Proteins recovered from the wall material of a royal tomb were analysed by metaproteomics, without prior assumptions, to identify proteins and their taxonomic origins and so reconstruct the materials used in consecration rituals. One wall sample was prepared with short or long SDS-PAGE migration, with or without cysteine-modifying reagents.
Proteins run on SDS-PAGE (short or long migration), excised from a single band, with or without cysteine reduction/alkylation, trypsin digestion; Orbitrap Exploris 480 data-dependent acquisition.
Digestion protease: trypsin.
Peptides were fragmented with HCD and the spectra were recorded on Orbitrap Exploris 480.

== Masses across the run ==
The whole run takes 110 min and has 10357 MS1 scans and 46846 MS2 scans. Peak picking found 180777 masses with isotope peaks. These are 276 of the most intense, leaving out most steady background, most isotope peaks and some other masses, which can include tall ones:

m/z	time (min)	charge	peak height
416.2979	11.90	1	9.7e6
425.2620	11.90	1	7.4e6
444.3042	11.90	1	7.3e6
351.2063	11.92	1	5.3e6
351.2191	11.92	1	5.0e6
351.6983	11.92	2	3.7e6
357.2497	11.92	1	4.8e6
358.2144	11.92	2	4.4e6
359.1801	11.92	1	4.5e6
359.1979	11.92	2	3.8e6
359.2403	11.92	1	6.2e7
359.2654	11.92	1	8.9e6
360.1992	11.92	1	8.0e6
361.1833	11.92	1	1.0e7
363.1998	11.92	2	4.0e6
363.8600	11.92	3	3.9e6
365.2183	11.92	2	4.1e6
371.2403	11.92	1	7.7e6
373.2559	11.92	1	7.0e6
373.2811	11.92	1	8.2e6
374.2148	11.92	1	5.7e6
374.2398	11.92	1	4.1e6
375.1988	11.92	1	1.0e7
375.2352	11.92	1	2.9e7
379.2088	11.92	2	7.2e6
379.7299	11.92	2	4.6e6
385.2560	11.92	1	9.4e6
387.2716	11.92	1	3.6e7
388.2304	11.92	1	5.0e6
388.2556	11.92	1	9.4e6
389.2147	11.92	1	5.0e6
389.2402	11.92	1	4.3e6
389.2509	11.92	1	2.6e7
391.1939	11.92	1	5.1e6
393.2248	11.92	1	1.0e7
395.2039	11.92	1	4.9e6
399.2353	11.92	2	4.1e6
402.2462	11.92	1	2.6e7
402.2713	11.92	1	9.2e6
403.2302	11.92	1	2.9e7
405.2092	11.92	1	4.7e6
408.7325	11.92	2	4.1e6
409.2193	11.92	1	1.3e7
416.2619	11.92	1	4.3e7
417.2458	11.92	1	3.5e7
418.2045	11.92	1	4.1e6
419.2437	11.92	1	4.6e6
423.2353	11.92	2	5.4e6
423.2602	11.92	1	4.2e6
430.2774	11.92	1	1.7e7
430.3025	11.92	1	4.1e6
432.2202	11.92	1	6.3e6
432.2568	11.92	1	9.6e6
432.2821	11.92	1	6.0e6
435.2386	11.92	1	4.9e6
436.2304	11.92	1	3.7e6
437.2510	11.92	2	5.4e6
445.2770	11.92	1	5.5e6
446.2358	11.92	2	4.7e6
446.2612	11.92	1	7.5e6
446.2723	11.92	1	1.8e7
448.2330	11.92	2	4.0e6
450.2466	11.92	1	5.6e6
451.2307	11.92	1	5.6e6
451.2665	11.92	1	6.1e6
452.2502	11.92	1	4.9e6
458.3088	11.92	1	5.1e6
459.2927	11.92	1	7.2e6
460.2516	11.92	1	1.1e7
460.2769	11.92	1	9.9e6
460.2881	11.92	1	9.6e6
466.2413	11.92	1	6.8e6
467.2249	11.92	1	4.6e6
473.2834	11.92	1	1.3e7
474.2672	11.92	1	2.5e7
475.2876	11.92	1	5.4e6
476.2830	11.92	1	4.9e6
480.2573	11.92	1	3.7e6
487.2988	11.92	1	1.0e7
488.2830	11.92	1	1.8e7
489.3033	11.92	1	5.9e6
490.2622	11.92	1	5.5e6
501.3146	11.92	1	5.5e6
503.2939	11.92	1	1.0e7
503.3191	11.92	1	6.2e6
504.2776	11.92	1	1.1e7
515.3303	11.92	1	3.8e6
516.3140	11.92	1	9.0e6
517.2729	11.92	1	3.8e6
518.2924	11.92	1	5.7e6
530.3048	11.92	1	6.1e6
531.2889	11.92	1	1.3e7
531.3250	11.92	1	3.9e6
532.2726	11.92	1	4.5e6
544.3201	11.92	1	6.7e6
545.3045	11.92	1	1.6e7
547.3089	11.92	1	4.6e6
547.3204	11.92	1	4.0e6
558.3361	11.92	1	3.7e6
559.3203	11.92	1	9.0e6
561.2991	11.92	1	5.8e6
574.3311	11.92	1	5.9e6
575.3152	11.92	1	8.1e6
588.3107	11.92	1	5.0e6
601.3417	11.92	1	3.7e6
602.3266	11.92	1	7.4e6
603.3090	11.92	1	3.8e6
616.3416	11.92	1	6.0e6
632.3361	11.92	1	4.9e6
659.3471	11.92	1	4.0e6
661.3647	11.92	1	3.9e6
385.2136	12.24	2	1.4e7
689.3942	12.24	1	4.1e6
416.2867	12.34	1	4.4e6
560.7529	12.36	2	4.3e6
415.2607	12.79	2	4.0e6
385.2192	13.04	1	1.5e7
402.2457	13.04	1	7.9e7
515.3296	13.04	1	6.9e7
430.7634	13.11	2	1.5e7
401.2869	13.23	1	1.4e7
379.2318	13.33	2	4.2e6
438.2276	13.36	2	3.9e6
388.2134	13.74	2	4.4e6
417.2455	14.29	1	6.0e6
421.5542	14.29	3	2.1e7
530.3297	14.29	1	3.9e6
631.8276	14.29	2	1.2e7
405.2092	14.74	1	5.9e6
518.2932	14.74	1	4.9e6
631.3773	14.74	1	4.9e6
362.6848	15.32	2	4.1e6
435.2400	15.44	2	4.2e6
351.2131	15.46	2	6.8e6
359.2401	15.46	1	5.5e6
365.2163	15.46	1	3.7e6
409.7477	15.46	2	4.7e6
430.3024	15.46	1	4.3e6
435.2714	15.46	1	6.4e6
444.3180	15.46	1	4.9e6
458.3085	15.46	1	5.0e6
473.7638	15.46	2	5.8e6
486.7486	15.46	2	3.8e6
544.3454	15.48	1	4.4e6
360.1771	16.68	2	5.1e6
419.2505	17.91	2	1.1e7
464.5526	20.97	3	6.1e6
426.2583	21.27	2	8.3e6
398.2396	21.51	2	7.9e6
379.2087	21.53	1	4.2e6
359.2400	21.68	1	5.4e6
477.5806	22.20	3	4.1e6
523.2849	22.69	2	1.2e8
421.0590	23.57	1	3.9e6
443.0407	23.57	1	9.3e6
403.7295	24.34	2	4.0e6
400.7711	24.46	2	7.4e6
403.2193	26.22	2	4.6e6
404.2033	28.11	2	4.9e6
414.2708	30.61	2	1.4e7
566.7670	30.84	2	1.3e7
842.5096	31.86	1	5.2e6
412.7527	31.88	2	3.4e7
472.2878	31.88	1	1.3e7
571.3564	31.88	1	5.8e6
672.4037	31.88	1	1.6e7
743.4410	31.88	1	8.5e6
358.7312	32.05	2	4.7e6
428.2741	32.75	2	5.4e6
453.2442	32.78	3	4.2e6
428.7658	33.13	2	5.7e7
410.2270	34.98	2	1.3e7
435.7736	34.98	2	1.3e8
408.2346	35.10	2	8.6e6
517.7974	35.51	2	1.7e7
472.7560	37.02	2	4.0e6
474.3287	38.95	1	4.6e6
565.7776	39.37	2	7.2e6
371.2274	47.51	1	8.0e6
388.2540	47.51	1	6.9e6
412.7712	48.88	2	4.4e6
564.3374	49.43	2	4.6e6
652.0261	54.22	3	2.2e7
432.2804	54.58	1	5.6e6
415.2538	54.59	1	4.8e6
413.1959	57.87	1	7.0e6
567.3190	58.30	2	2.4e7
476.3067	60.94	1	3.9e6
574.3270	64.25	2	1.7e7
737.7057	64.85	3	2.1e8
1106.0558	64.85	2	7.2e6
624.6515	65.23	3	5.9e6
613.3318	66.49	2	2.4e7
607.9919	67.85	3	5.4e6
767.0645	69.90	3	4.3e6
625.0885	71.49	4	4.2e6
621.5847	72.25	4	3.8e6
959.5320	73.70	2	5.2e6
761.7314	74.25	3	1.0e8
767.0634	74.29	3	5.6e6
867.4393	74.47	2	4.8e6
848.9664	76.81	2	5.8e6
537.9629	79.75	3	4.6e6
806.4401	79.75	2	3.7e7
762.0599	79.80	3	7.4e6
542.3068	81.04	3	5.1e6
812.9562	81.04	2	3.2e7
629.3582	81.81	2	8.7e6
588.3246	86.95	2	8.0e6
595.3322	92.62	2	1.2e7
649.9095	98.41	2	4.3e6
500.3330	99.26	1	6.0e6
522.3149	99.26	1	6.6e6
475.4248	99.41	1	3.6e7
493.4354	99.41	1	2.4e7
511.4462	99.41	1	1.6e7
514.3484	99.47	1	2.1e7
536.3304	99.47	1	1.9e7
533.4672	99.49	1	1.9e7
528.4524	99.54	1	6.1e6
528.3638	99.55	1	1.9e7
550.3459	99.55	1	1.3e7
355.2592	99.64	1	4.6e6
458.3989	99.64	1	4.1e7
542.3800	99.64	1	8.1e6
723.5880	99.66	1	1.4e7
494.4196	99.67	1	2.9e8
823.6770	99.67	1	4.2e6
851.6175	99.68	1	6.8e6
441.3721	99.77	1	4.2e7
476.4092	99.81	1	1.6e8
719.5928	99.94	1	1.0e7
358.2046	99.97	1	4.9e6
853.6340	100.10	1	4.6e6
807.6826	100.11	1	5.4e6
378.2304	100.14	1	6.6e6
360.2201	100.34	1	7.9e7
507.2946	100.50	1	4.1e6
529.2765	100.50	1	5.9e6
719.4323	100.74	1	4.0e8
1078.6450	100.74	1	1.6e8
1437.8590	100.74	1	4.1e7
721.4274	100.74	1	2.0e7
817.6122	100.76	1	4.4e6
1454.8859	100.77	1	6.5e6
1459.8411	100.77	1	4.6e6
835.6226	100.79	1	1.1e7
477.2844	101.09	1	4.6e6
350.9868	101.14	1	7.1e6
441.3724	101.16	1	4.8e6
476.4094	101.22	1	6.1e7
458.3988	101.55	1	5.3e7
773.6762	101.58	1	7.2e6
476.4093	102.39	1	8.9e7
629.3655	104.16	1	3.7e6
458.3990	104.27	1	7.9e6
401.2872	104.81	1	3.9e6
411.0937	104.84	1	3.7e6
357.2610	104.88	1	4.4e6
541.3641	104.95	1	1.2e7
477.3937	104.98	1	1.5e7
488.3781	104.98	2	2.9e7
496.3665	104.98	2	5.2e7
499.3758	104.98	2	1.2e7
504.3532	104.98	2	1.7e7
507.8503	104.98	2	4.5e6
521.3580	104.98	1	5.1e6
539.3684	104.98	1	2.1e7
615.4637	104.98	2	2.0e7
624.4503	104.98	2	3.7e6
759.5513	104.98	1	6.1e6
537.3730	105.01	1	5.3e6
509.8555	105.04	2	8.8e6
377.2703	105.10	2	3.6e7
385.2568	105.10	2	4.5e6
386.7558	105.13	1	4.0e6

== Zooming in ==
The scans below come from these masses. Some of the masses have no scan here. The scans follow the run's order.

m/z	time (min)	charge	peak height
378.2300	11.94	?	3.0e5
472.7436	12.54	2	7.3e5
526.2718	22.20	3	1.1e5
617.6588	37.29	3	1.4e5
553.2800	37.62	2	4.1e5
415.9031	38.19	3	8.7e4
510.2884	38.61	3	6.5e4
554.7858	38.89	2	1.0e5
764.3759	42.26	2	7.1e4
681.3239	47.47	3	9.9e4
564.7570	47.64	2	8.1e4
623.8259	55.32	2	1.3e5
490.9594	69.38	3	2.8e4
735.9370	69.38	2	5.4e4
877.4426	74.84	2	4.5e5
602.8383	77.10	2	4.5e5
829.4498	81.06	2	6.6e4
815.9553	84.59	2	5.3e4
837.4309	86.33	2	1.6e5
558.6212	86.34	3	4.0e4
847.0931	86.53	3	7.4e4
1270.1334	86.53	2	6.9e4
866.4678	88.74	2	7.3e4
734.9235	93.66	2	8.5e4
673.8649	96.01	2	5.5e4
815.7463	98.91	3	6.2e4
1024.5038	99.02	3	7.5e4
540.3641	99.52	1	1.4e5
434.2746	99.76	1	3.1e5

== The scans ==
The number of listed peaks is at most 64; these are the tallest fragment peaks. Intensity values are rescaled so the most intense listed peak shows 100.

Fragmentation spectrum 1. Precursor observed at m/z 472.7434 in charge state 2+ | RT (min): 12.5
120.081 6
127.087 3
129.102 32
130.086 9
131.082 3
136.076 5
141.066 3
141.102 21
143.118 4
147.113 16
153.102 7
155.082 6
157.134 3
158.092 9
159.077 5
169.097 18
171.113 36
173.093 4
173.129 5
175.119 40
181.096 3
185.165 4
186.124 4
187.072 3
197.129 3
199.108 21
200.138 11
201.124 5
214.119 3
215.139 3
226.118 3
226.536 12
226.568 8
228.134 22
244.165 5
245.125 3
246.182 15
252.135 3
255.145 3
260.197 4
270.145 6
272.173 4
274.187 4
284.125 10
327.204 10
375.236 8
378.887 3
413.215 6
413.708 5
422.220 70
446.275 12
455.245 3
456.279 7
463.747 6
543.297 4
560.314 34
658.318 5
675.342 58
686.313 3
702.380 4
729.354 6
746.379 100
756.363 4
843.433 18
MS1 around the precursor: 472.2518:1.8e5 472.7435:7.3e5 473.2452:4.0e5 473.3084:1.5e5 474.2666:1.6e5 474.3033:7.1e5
Leading candidate: TPADNATVR
Assignment confidence: 0.99
Next best: none in contention
Identified fragments: 175.12 y1; 274.19 y2; 375.24 y3; 446.28 y4; 560.31 y5; 675.34 y6; 746.38 y7; 843.43 y8; 422.22 y8++; 199.11 b2; 270.15 b3; 158.09 y1-NH3; 658.32 y6-NH3; 729.35 y7-NH3; 413.22 y8-H2O++; 413.71 y8-NH3++; 181.10 b2-H2O; 252.14 b3-H2O; 171.11 a2; 141.10 int. PA-CO; 155.08 int. AT-H2O; 159.08 int. AD-CO; 169.10 int. PA; 173.09 int. AT; 173.13 int. TV-CO; 187.07 int. AD; 201.12 int. TV; 284.13 int. PAD

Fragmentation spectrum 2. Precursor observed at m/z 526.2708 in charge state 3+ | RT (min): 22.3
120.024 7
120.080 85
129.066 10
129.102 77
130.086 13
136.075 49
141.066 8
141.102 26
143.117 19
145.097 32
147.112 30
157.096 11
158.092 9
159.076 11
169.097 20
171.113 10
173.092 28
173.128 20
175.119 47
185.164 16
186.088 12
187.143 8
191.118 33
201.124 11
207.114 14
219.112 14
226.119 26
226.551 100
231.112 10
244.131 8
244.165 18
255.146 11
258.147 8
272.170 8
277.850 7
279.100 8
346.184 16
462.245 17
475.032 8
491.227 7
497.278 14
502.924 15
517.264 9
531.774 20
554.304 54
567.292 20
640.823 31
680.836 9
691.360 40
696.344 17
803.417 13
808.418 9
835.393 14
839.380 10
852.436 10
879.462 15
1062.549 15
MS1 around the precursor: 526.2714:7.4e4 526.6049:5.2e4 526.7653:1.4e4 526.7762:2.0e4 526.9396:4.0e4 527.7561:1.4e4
Leading candidate: APQFAGGGTVHGPQPR
Assignment confidence: 0.99
Next best: none in contention
Identified fragments: 175.12 y1; 272.17 y2; 497.28 y4; 554.30 y5; 691.36 y6; 346.18 y6++; 1062.55 y11; 531.77 y11++; 567.29 y12++; 640.82 y13++; 169.10 b2; 158.09 y1-NH3; 255.15 y2-NH3; 696.34 y14-NH3++; 141.10 a2; 186.09 int. AGG; 120.08 imm. F

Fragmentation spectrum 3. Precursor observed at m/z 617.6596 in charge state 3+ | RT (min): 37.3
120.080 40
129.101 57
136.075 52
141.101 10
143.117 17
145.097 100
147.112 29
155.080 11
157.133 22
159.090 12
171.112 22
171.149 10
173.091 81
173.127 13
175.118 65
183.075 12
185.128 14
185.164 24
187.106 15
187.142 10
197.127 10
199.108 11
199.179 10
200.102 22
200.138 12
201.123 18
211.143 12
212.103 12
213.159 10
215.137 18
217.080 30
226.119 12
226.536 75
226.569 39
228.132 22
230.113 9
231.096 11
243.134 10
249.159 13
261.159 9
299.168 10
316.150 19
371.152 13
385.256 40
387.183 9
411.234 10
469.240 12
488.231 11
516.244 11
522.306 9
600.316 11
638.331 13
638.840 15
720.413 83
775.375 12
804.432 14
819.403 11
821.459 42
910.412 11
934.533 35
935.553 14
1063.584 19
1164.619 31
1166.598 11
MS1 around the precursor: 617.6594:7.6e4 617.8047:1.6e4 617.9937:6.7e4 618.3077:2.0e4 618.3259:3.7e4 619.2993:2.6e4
Leading candidate: TATDVAQTELTPTHPIR
Assignment confidence: 0.99
Next best: none in contention
Identified fragments: 175.12 y1; 385.26 y3; 522.31 y4; 720.41 y6; 821.46 y7; 411.23 y7++; 934.53 y8; 1063.58 y9; 1164.62 y10; 173.09 b2; 488.23 b5; 804.43 y7-NH3; 638.33 y11-NH3++; 155.08 b2-H2O; 371.15 b4-H2O; 145.10 a2; 299.17 int. VAQ; 316.15 int. TDV; 387.18 int. ATDV

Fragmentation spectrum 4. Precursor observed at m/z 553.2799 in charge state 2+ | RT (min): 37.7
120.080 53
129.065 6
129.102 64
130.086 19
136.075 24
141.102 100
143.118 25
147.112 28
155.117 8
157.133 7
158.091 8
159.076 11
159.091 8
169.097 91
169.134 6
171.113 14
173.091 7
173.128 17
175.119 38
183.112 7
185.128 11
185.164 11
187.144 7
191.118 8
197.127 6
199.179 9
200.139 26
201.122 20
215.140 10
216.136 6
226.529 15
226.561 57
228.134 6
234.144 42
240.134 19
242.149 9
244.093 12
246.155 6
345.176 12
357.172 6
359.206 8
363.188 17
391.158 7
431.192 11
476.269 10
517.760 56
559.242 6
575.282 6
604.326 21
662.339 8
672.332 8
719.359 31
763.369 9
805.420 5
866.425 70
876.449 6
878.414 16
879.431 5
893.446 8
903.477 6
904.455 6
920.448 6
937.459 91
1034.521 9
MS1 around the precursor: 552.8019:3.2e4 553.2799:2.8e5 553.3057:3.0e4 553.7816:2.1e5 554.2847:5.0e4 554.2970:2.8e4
Leading candidate: APAFDQLESK
Assignment confidence: 0.99
Next best: none in contention
Identified fragments: 147.11 y1; 234.14 y2; 363.19 y3; 476.27 y4; 604.33 y5; 719.36 y6; 866.43 y7; 937.46 y8; 1034.52 y9; 517.76 y9++; 169.10 b2; 240.13 b3; 129.10 y1-H2O; 130.09 y1-NH3; 216.14 y2-H2O; 345.18 y3-H2O; 141.10 a2; 242.15 int. QL; 244.09 int. DQ; 391.16 int. FDQ; 431.19 int. PAFD; 672.33 int. PAFDQL; 120.08 imm. F

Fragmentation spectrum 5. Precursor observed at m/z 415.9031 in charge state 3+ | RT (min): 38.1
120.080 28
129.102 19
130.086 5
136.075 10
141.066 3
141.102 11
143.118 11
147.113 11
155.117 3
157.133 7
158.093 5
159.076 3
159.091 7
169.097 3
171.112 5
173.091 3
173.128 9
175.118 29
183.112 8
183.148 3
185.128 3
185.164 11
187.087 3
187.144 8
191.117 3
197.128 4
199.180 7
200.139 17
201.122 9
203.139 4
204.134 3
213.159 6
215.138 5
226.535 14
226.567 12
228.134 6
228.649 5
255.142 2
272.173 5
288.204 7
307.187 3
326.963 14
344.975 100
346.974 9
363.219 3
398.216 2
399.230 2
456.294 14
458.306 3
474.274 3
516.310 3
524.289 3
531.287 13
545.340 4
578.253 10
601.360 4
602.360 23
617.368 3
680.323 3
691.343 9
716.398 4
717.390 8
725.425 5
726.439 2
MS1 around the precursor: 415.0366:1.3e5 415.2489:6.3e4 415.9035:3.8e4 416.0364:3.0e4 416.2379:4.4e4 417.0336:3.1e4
Leading candidate: unknown

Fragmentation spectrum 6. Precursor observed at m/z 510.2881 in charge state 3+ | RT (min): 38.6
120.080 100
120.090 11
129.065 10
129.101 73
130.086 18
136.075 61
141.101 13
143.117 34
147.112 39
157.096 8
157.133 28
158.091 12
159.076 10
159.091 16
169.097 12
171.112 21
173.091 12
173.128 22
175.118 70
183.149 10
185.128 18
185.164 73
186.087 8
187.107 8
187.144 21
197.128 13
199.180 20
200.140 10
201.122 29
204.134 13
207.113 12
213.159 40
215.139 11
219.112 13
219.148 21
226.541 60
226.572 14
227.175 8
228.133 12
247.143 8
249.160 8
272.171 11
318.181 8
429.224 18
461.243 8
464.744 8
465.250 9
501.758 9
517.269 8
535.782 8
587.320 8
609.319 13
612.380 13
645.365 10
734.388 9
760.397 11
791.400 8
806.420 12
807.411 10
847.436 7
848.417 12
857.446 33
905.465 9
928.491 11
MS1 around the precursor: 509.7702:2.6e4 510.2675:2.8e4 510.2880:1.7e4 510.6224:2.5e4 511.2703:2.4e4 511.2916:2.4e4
Leading candidate: VIVFAAAPDKAEAAR
Assignment confidence: 0.99
Next best: none in contention
Identified fragments: 175.12 y1; 517.27 y5; 645.37 y6; 760.40 y7; 857.45 y8; 429.22 y8++; 928.49 y9; 464.74 y9++; 535.78 y11++; 609.32 y12++; 213.16 b2; 158.09 y1-NH3; 185.16 a2; 318.18 int. VFA; 120.08 imm. F

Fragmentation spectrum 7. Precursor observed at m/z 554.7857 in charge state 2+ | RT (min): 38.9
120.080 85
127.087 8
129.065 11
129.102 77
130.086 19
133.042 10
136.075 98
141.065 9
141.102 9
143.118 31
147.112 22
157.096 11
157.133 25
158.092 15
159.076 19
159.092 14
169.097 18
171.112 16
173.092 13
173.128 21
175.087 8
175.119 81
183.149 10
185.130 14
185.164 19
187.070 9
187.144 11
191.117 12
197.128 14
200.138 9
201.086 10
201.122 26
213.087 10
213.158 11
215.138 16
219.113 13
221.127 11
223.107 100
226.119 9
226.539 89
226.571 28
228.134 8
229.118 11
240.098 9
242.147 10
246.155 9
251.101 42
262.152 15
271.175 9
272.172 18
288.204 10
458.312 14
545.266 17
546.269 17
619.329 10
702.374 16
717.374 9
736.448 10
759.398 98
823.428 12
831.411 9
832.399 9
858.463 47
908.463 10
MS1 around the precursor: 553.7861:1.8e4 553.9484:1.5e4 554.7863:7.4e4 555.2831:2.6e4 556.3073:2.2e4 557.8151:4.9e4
Leading candidate: SYVGEDVAIR
Assignment confidence: 0.99
Next best: none in contention
Identified fragments: 175.12 y1; 288.20 y2; 458.31 y4; 702.37 y6; 759.40 y7; 858.46 y8; 251.10 b2; 158.09 y1-NH3; 271.18 y2-NH3; 223.11 a2; 546.27 precursor-NH3++; 136.08 imm. Y

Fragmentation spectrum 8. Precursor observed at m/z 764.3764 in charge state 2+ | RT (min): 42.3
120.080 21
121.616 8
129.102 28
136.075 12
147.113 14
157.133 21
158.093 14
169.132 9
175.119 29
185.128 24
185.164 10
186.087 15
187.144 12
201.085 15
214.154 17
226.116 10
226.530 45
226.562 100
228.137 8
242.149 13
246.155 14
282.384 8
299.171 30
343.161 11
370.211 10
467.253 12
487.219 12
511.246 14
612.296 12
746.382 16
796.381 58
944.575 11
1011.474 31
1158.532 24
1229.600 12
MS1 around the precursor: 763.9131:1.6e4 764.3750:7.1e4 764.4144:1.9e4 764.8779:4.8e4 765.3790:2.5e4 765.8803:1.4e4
Leading candidate: AINAFTNPSTNSYK
Assignment confidence: 0.99
Next best: none in contention
Identified fragments: 147.11 y1; 511.25 y4; 612.30 y5; 796.38 y7; 1011.47 y9; 1158.53 y10; 185.13 b2; 299.17 b3; 370.21 b4; 129.10 y1-H2O; 157.13 a2; 158.09 int. NA-CO; 186.09 int. NA; 120.08 imm. F; 136.08 imm. Y

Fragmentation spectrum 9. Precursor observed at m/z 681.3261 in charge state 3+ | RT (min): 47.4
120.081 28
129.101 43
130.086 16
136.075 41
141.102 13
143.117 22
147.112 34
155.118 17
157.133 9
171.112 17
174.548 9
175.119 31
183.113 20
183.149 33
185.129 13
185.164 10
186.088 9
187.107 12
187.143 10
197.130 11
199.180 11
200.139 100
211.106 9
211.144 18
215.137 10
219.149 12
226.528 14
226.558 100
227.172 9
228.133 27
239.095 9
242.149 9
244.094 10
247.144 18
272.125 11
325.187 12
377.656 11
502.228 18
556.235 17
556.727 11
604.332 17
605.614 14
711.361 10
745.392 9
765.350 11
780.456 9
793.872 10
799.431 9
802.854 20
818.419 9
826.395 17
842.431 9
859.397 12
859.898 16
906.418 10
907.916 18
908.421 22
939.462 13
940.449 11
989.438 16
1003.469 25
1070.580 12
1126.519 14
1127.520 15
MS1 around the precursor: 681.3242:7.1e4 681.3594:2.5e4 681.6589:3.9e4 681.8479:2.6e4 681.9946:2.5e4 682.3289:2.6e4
Leading candidate: NLPLNSNYHYDYTGSGVK
Assignment confidence: 0.90
Next best: none in contention
Identified fragments: 147.11 y1; 711.36 y7; 826.40 y8; 1126.52 y10; 802.85 y14++; 859.40 y15++; 907.92 y16++; 605.61 y16+++; 228.13 b2; 325.19 b3; 129.10 y1-H2O; 130.09 y1-NH3; 187.11 y4-NH3++; 211.11 b2-NH3; 200.14 a2; 136.08 imm. Y; 859.90 y15++ iso1; 908.42 y16++ iso1; 1127.52 y10 iso1

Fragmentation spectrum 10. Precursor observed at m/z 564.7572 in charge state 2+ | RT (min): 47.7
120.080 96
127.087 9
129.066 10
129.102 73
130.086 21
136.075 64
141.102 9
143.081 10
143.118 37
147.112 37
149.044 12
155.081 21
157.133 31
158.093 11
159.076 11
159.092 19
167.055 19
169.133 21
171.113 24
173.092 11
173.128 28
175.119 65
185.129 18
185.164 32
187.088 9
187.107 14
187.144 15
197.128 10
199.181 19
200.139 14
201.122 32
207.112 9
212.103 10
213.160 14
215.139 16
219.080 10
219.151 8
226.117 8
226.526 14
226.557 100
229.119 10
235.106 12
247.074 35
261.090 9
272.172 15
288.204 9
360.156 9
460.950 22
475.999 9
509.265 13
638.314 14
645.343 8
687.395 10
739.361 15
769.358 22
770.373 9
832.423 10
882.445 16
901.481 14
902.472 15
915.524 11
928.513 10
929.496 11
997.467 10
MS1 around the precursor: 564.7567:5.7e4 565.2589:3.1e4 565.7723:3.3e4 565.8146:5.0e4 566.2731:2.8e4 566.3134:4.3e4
Leading candidate: MDLMEYQAK
Assignment confidence: 0.99
Next best: none in contention
Identified fragments: 147.11 y1; 509.27 y4; 638.31 y5; 769.36 y6; 882.45 y7; 997.47 y8; 247.07 b2; 360.16 b3; 129.10 y1-H2O; 130.09 y1-NH3; 200.14 y2-H2O; 201.12 y2-NH3; 219.08 a2; 136.08 imm. Y

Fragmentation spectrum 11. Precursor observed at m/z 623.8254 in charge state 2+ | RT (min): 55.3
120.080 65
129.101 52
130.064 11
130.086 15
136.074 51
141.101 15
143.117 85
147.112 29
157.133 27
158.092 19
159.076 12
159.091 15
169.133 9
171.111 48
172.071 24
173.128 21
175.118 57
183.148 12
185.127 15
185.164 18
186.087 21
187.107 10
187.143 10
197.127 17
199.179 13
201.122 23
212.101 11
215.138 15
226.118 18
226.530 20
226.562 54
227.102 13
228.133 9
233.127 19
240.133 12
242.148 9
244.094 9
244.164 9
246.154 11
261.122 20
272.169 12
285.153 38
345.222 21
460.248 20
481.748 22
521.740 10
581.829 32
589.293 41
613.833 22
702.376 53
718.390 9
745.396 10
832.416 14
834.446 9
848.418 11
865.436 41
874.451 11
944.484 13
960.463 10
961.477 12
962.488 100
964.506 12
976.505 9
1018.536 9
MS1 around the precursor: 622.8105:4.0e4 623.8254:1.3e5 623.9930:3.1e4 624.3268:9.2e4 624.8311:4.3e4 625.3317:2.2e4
Leading candidate: GLNPYIEDVAR
Assignment confidence: 0.99
Next best: none in contention
Identified fragments: 175.12 y1; 246.15 y2; 345.22 y3; 460.25 y4; 589.29 y5; 702.38 y6; 865.44 y7; 962.49 y8; 481.75 y8++; 171.11 b2; 285.15 b3; 158.09 y1-NH3; 944.48 y8-H2O; 143.12 a2; 212.10 int. NP; 228.13 int. LN; 233.13 int. PY-CO; 261.12 int. PY; 136.07 imm. Y

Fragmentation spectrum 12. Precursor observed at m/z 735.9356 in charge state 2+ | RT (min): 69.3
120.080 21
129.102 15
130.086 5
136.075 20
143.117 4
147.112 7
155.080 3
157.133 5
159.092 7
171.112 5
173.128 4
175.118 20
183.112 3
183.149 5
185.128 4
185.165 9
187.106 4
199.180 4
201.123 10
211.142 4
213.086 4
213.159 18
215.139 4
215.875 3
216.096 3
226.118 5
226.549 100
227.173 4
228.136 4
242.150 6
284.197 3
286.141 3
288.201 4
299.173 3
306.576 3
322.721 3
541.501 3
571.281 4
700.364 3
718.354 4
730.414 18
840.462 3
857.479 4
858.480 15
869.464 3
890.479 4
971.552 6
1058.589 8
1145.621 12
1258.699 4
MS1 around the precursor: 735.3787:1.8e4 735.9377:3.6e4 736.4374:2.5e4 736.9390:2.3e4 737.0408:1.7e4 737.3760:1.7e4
Leading candidate: VLLSSLQGAAATAIR
Assignment confidence: 0.99
Next best: none in contention
Identified fragments: 175.12 y1; 288.20 y2; 730.41 y8; 858.48 y9; 971.55 y10; 1058.59 y11; 1145.62 y12; 1258.70 y13; 213.16 b2; 840.46 y9-H2O; 185.17 a2

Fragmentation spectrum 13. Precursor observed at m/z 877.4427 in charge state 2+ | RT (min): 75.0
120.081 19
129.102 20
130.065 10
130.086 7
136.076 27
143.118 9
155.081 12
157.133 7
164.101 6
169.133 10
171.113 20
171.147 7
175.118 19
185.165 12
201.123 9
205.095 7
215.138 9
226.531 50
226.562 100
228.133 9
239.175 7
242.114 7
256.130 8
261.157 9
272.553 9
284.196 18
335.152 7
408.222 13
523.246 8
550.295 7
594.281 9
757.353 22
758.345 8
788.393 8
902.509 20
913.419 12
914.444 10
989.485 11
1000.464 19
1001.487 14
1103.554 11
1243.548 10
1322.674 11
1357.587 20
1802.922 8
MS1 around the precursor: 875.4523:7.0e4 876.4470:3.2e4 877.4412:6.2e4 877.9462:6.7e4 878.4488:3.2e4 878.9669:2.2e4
Leading candidate: IGILNDQSGVYADFGGK
Assignment confidence: 0.99
Next best: none in contention
Identified fragments: 261.16 y3; 408.22 y4; 523.25 y5; 594.28 y6; 757.35 y7; 913.42 y9; 1000.46 y10; 1243.55 y12; 1357.59 y13; 171.11 b2; 284.20 b3; 129.10 y1-H2O; 130.09 y1-NH3; 143.12 a2; 120.08 imm. F; 136.08 imm. Y

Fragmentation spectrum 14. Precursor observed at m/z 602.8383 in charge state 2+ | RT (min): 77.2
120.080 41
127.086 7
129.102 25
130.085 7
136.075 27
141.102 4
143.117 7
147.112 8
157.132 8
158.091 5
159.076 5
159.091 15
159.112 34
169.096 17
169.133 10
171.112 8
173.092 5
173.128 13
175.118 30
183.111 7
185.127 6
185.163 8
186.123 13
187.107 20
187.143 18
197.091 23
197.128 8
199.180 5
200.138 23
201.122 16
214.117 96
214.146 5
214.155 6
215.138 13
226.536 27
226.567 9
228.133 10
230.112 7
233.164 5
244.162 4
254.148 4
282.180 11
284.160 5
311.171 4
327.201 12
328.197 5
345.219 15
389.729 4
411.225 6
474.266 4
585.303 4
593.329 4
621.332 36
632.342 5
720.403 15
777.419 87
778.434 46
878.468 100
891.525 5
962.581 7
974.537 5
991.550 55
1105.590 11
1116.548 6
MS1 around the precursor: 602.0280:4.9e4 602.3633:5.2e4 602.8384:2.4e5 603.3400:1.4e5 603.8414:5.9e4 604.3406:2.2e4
Leading candidate: VNLTGVFEGLR
Assignment confidence: 0.99
Next best: none in contention
Identified fragments: 175.12 y1; 345.22 y3; 474.27 y4; 621.33 y5; 311.17 y5++; 720.40 y6; 777.42 y7; 878.47 y8; 991.55 y9; 1105.59 y10; 214.12 b2; 327.20 b3; 158.09 y1-NH3; 328.20 y3-NH3; 974.54 y9-NH3; 197.09 b2-NH3; 411.23 b4-NH3; 186.12 a2; 143.12 int. GL-CO; 159.08 int. TG; 171.11 int. GL; 187.14 int. LT-CO; 197.13 int. LT-H2O; 200.14 int. NL-CO; 215.14 int. LT; 228.13 int. NL; 120.08 imm. F

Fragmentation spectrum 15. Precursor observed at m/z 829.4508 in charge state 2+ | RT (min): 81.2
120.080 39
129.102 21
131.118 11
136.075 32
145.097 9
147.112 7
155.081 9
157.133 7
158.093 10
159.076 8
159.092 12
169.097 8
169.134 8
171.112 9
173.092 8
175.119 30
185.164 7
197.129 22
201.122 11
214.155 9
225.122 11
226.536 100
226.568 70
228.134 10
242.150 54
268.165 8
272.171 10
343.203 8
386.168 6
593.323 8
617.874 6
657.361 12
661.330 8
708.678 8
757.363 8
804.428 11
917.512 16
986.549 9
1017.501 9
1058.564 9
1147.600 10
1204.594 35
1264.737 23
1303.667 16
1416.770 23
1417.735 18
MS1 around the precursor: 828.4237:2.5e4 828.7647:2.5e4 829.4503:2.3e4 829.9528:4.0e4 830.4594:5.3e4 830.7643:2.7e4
Leading candidate: IQLVGDDLFVTNPAR
Assignment confidence: 0.99
Next best: none in contention
Identified fragments: 175.12 y1; 343.20 y3; 657.36 y6; 804.43 y7; 917.51 y8; 1204.59 y11; 1303.67 y12; 1416.77 y13; 242.15 b2; 158.09 y1-NH3; 225.12 b2-NH3; 214.16 a2; 120.08 imm. F

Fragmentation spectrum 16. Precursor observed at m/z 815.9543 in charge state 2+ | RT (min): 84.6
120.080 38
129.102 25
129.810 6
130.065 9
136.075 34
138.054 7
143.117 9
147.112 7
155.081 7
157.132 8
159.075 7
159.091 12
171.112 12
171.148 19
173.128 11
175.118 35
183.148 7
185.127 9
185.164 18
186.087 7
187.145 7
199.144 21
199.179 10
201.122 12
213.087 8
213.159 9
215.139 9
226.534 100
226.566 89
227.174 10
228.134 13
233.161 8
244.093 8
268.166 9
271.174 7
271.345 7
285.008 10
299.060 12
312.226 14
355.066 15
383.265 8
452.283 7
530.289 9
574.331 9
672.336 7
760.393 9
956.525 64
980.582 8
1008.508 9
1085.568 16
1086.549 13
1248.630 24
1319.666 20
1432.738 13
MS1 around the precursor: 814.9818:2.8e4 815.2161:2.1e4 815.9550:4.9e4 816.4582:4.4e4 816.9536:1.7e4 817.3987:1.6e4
Leading candidate: VVIAYEPVWAIGTGR
Assignment confidence: 0.99
Next best: none in contention
Identified fragments: 175.12 y1; 574.33 y6; 760.39 y7; 956.53 y9; 1085.57 y10; 1248.63 y11; 1319.67 y12; 1432.74 y13; 199.14 b2; 312.23 b3; 383.27 b4; 171.15 a2; 136.08 imm. Y; 159.09 imm. W

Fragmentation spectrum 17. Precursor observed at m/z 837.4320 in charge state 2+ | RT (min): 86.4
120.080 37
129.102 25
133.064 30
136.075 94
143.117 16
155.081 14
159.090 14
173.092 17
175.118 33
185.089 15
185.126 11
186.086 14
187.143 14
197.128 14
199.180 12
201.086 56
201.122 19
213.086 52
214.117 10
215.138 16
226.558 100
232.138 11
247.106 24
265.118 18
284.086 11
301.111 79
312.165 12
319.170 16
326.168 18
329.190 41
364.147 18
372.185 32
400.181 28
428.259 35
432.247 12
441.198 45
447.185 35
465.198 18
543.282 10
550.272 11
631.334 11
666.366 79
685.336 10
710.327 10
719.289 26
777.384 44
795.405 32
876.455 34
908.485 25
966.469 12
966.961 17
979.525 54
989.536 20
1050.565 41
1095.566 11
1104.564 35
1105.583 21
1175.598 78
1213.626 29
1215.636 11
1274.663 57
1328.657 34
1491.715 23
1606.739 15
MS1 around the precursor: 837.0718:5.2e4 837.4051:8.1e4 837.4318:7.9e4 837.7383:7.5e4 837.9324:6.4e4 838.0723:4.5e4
Leading candidate: ANDVVADLVFSDVPGR
Assignment confidence: 0.99
Next best: none in contention
Identified fragments: 175.12 y1; 232.14 y2; 329.19 y3; 428.26 y4; 543.28 y5; 777.38 y7; 876.46 y8; 989.54 y9; 1104.56 y10; 1175.60 y11; 1274.66 y12; 186.09 b2; 301.11 b3; 400.18 b4; 312.17 y3-NH3; 284.09 b3-NH3; 372.19 a4; 120.08 imm. F

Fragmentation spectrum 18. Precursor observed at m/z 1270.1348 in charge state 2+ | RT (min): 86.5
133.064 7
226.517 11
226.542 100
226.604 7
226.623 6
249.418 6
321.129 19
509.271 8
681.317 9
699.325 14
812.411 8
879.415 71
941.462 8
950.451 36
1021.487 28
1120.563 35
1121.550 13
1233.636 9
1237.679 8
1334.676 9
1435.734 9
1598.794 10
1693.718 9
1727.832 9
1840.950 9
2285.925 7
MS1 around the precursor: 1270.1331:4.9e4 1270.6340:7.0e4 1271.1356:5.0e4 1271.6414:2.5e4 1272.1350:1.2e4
Leading candidate: GALEEAGALEYTTIVAAPASDSAGFK
Assignment confidence: 0.90
Next best: none in contention
Identified fragments: 509.27 y5; 879.42 y9; 950.45 y10; 1021.49 y11; 1120.56 y12; 1233.64 y13; 1334.68 y14; 1435.73 y15; 1598.79 y16; 1727.83 y17; 699.33 b8; 812.41 b9; 941.46 b10; 681.32 b8-H2O

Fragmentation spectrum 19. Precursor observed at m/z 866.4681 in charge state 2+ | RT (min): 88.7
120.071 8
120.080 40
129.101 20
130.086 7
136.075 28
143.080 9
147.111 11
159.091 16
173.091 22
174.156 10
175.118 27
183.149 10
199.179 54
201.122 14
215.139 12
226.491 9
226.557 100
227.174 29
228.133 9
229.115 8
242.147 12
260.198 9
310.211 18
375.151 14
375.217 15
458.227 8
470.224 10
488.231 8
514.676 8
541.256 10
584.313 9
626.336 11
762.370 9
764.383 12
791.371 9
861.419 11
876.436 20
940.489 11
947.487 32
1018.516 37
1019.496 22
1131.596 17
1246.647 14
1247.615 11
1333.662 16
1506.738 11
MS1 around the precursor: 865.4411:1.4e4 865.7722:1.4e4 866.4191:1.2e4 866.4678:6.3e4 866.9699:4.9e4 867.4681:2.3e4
Leading candidate: LLTASDLAALC(cam)EVDLK
Assignment confidence: 0.99
Next best: none in contention
Identified fragments: 147.11 y1; 260.20 y2; 375.22 y3; 876.44 y7; 947.49 y8; 1018.52 y9; 1131.60 y10; 1246.65 y11; 1333.66 y12; 227.17 b2; 129.10 y1-H2O; 130.09 y1-NH3; 310.21 b3-H2O; 199.18 a2; 375.15 int. TASD

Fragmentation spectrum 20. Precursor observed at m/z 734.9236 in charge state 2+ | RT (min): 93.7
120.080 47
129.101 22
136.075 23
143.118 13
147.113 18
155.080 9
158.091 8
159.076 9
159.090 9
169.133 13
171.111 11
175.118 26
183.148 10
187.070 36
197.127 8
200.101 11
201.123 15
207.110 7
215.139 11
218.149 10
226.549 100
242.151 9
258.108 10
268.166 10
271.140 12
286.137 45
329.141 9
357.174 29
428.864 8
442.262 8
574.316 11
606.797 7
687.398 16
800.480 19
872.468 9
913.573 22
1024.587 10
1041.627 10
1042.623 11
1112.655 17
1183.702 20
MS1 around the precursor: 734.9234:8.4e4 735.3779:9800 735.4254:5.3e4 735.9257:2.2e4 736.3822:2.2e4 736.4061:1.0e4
Leading candidate: DAVAAQLILDQIAK
Assignment confidence: 0.99
Next best: none in contention
Identified fragments: 147.11 y1; 218.15 y2; 574.32 y5; 687.40 y6; 800.48 y7; 913.57 y8; 1041.63 y9; 1112.66 y10; 1183.70 y11; 187.07 b2; 286.14 b3; 357.17 b4; 129.10 y1-H2O; 201.12 y2-NH3; 442.26 y4-NH3; 1024.59 y9-NH3; 159.08 a2; 143.12 int. AV-CO; 171.11 int. AV; 200.10 int. AQ; 242.15 int. QL; 271.14 int. AAQ; 1042.62 y9 iso1

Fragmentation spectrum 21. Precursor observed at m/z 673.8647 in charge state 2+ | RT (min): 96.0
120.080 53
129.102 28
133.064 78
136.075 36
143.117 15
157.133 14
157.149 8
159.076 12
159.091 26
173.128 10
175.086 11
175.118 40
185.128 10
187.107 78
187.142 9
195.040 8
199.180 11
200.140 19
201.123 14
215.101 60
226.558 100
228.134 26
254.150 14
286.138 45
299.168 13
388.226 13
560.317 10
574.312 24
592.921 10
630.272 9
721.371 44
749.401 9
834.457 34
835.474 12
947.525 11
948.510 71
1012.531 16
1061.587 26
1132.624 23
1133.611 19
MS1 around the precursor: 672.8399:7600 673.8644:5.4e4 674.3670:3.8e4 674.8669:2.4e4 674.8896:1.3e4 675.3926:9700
Leading candidate: DVALNLFWVNR
Assignment confidence: 0.99
Next best: none in contention
Identified fragments: 175.12 y1; 388.23 y3; 574.31 y4; 721.37 y5; 834.46 y6; 948.51 y7; 1061.59 y8; 1132.62 y9; 215.10 b2; 286.14 b3; 187.11 a2; 157.13 int. AL-CO; 185.13 int. AL; 200.14 int. LN-CO; 228.13 int. LN; 299.17 int. ALN; 120.08 imm. F; 159.09 imm. W

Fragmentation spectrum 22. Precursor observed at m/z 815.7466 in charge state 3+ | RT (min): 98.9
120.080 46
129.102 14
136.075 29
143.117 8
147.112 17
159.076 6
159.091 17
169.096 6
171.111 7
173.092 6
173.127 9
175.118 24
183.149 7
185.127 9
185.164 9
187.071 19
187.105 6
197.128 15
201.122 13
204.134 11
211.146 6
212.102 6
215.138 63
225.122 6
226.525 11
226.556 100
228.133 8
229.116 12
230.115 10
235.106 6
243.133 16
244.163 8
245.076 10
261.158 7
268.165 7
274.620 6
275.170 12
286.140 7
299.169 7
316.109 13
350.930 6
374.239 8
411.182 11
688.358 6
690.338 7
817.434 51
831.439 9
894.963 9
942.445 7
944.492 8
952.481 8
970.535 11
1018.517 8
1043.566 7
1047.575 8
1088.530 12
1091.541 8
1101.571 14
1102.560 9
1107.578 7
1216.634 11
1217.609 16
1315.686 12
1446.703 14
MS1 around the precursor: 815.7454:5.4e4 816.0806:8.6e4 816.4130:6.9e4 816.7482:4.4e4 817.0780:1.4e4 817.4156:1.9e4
Leading candidate: EIADEVGATLMVDMAHFAGLVAGK
Assignment confidence: 0.99
Next best: none in contention
Identified fragments: 147.11 y1; 204.13 y2; 275.17 y3; 374.24 y4; 244.16 y5++; 970.54 y10; 1101.57 y11; 1216.63 y12; 1315.69 y13; 1446.70 y14; 894.96 y18++; 944.49 y19++; 243.13 b2; 129.10 y1-H2O; 187.11 y2-NH3; 225.12 b2-H2O; 411.18 b4-H2O; 942.45 b18-H2O++; 215.14 a2; 212.10 int. GAT-H2O; 228.13 int. VGA; 230.12 int. GAT; 286.14 int. EVG; 120.08 imm. F

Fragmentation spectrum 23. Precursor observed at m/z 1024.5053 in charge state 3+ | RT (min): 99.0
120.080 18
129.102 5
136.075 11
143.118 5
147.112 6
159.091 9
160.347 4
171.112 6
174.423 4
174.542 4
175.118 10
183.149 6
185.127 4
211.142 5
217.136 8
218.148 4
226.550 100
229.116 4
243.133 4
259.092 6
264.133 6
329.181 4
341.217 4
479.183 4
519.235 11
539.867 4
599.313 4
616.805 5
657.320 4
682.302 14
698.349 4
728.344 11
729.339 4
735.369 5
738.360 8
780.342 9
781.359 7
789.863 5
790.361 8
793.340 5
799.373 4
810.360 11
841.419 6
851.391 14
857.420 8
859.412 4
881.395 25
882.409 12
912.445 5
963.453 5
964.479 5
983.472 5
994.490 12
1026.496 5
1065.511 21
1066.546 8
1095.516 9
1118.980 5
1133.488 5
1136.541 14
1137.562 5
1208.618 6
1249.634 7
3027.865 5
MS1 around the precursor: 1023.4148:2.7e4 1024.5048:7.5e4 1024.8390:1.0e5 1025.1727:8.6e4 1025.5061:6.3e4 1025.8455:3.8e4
Leading candidate: MIPASFDYVAPTTVEEALAALAQYGDEAK
Assignment confidence: 0.90
Next best: none in contention
Identified fragments: 147.11 y1; 218.15 y2; 519.24 y5; 682.30 y6; 810.36 y7; 881.40 y8; 994.49 y9; 1065.51 y10; 1136.54 y11; 1249.63 y12; 1095.52 b10; 129.10 y1-H2O; 329.18 y3-H2O; 793.34 y7-NH3; 616.81 y12-NH3++; 781.36 y15-NH3++; 217.14 a2; 120.08 imm. F; 136.08 imm. Y

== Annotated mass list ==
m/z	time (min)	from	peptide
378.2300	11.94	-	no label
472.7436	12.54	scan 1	TPADNATVR
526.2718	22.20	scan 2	APQFAGGGTVHGPQPR
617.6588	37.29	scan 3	TATDVAQTELTPTHPIR
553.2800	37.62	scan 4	APAFDQLESK
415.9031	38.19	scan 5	no label
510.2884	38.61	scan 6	VIVFAAAPDKAEAAR
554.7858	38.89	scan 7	SYVGEDVAIR
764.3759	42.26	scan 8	AINAFTNPSTNSYK
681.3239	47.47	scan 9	NLPLNSNYHYDYTGSGVK
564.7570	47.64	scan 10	MDLMEYQAK
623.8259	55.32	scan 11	GLNPYIEDVAR
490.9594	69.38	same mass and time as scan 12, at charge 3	VLLSSLQGAAATAIR
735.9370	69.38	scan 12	VLLSSLQGAAATAIR
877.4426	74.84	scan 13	IGILNDQSGVYADFGGK
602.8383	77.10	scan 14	VNLTGVFEGLR
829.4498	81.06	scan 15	IQLVGDDLFVTNPAR
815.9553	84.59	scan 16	VVIAYEPVWAIGTGR
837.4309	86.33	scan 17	ANDVVADLVFSDVPGR
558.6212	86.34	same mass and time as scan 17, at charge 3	ANDVVADLVFSDVPGR
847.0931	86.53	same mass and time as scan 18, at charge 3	GALEEAGALEYTTIVAAPASDSAGFK
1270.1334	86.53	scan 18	GALEEAGALEYTTIVAAPASDSAGFK
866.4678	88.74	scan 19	LLTASDLAALC(cam)EVDLK
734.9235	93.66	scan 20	DAVAAQLILDQIAK
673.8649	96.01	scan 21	DVALNLFWVNR
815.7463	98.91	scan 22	EIADEVGATLMVDMAHFAGLVAGK
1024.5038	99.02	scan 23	MIPASFDYVAPTTVEEALAALAQYGDEAK
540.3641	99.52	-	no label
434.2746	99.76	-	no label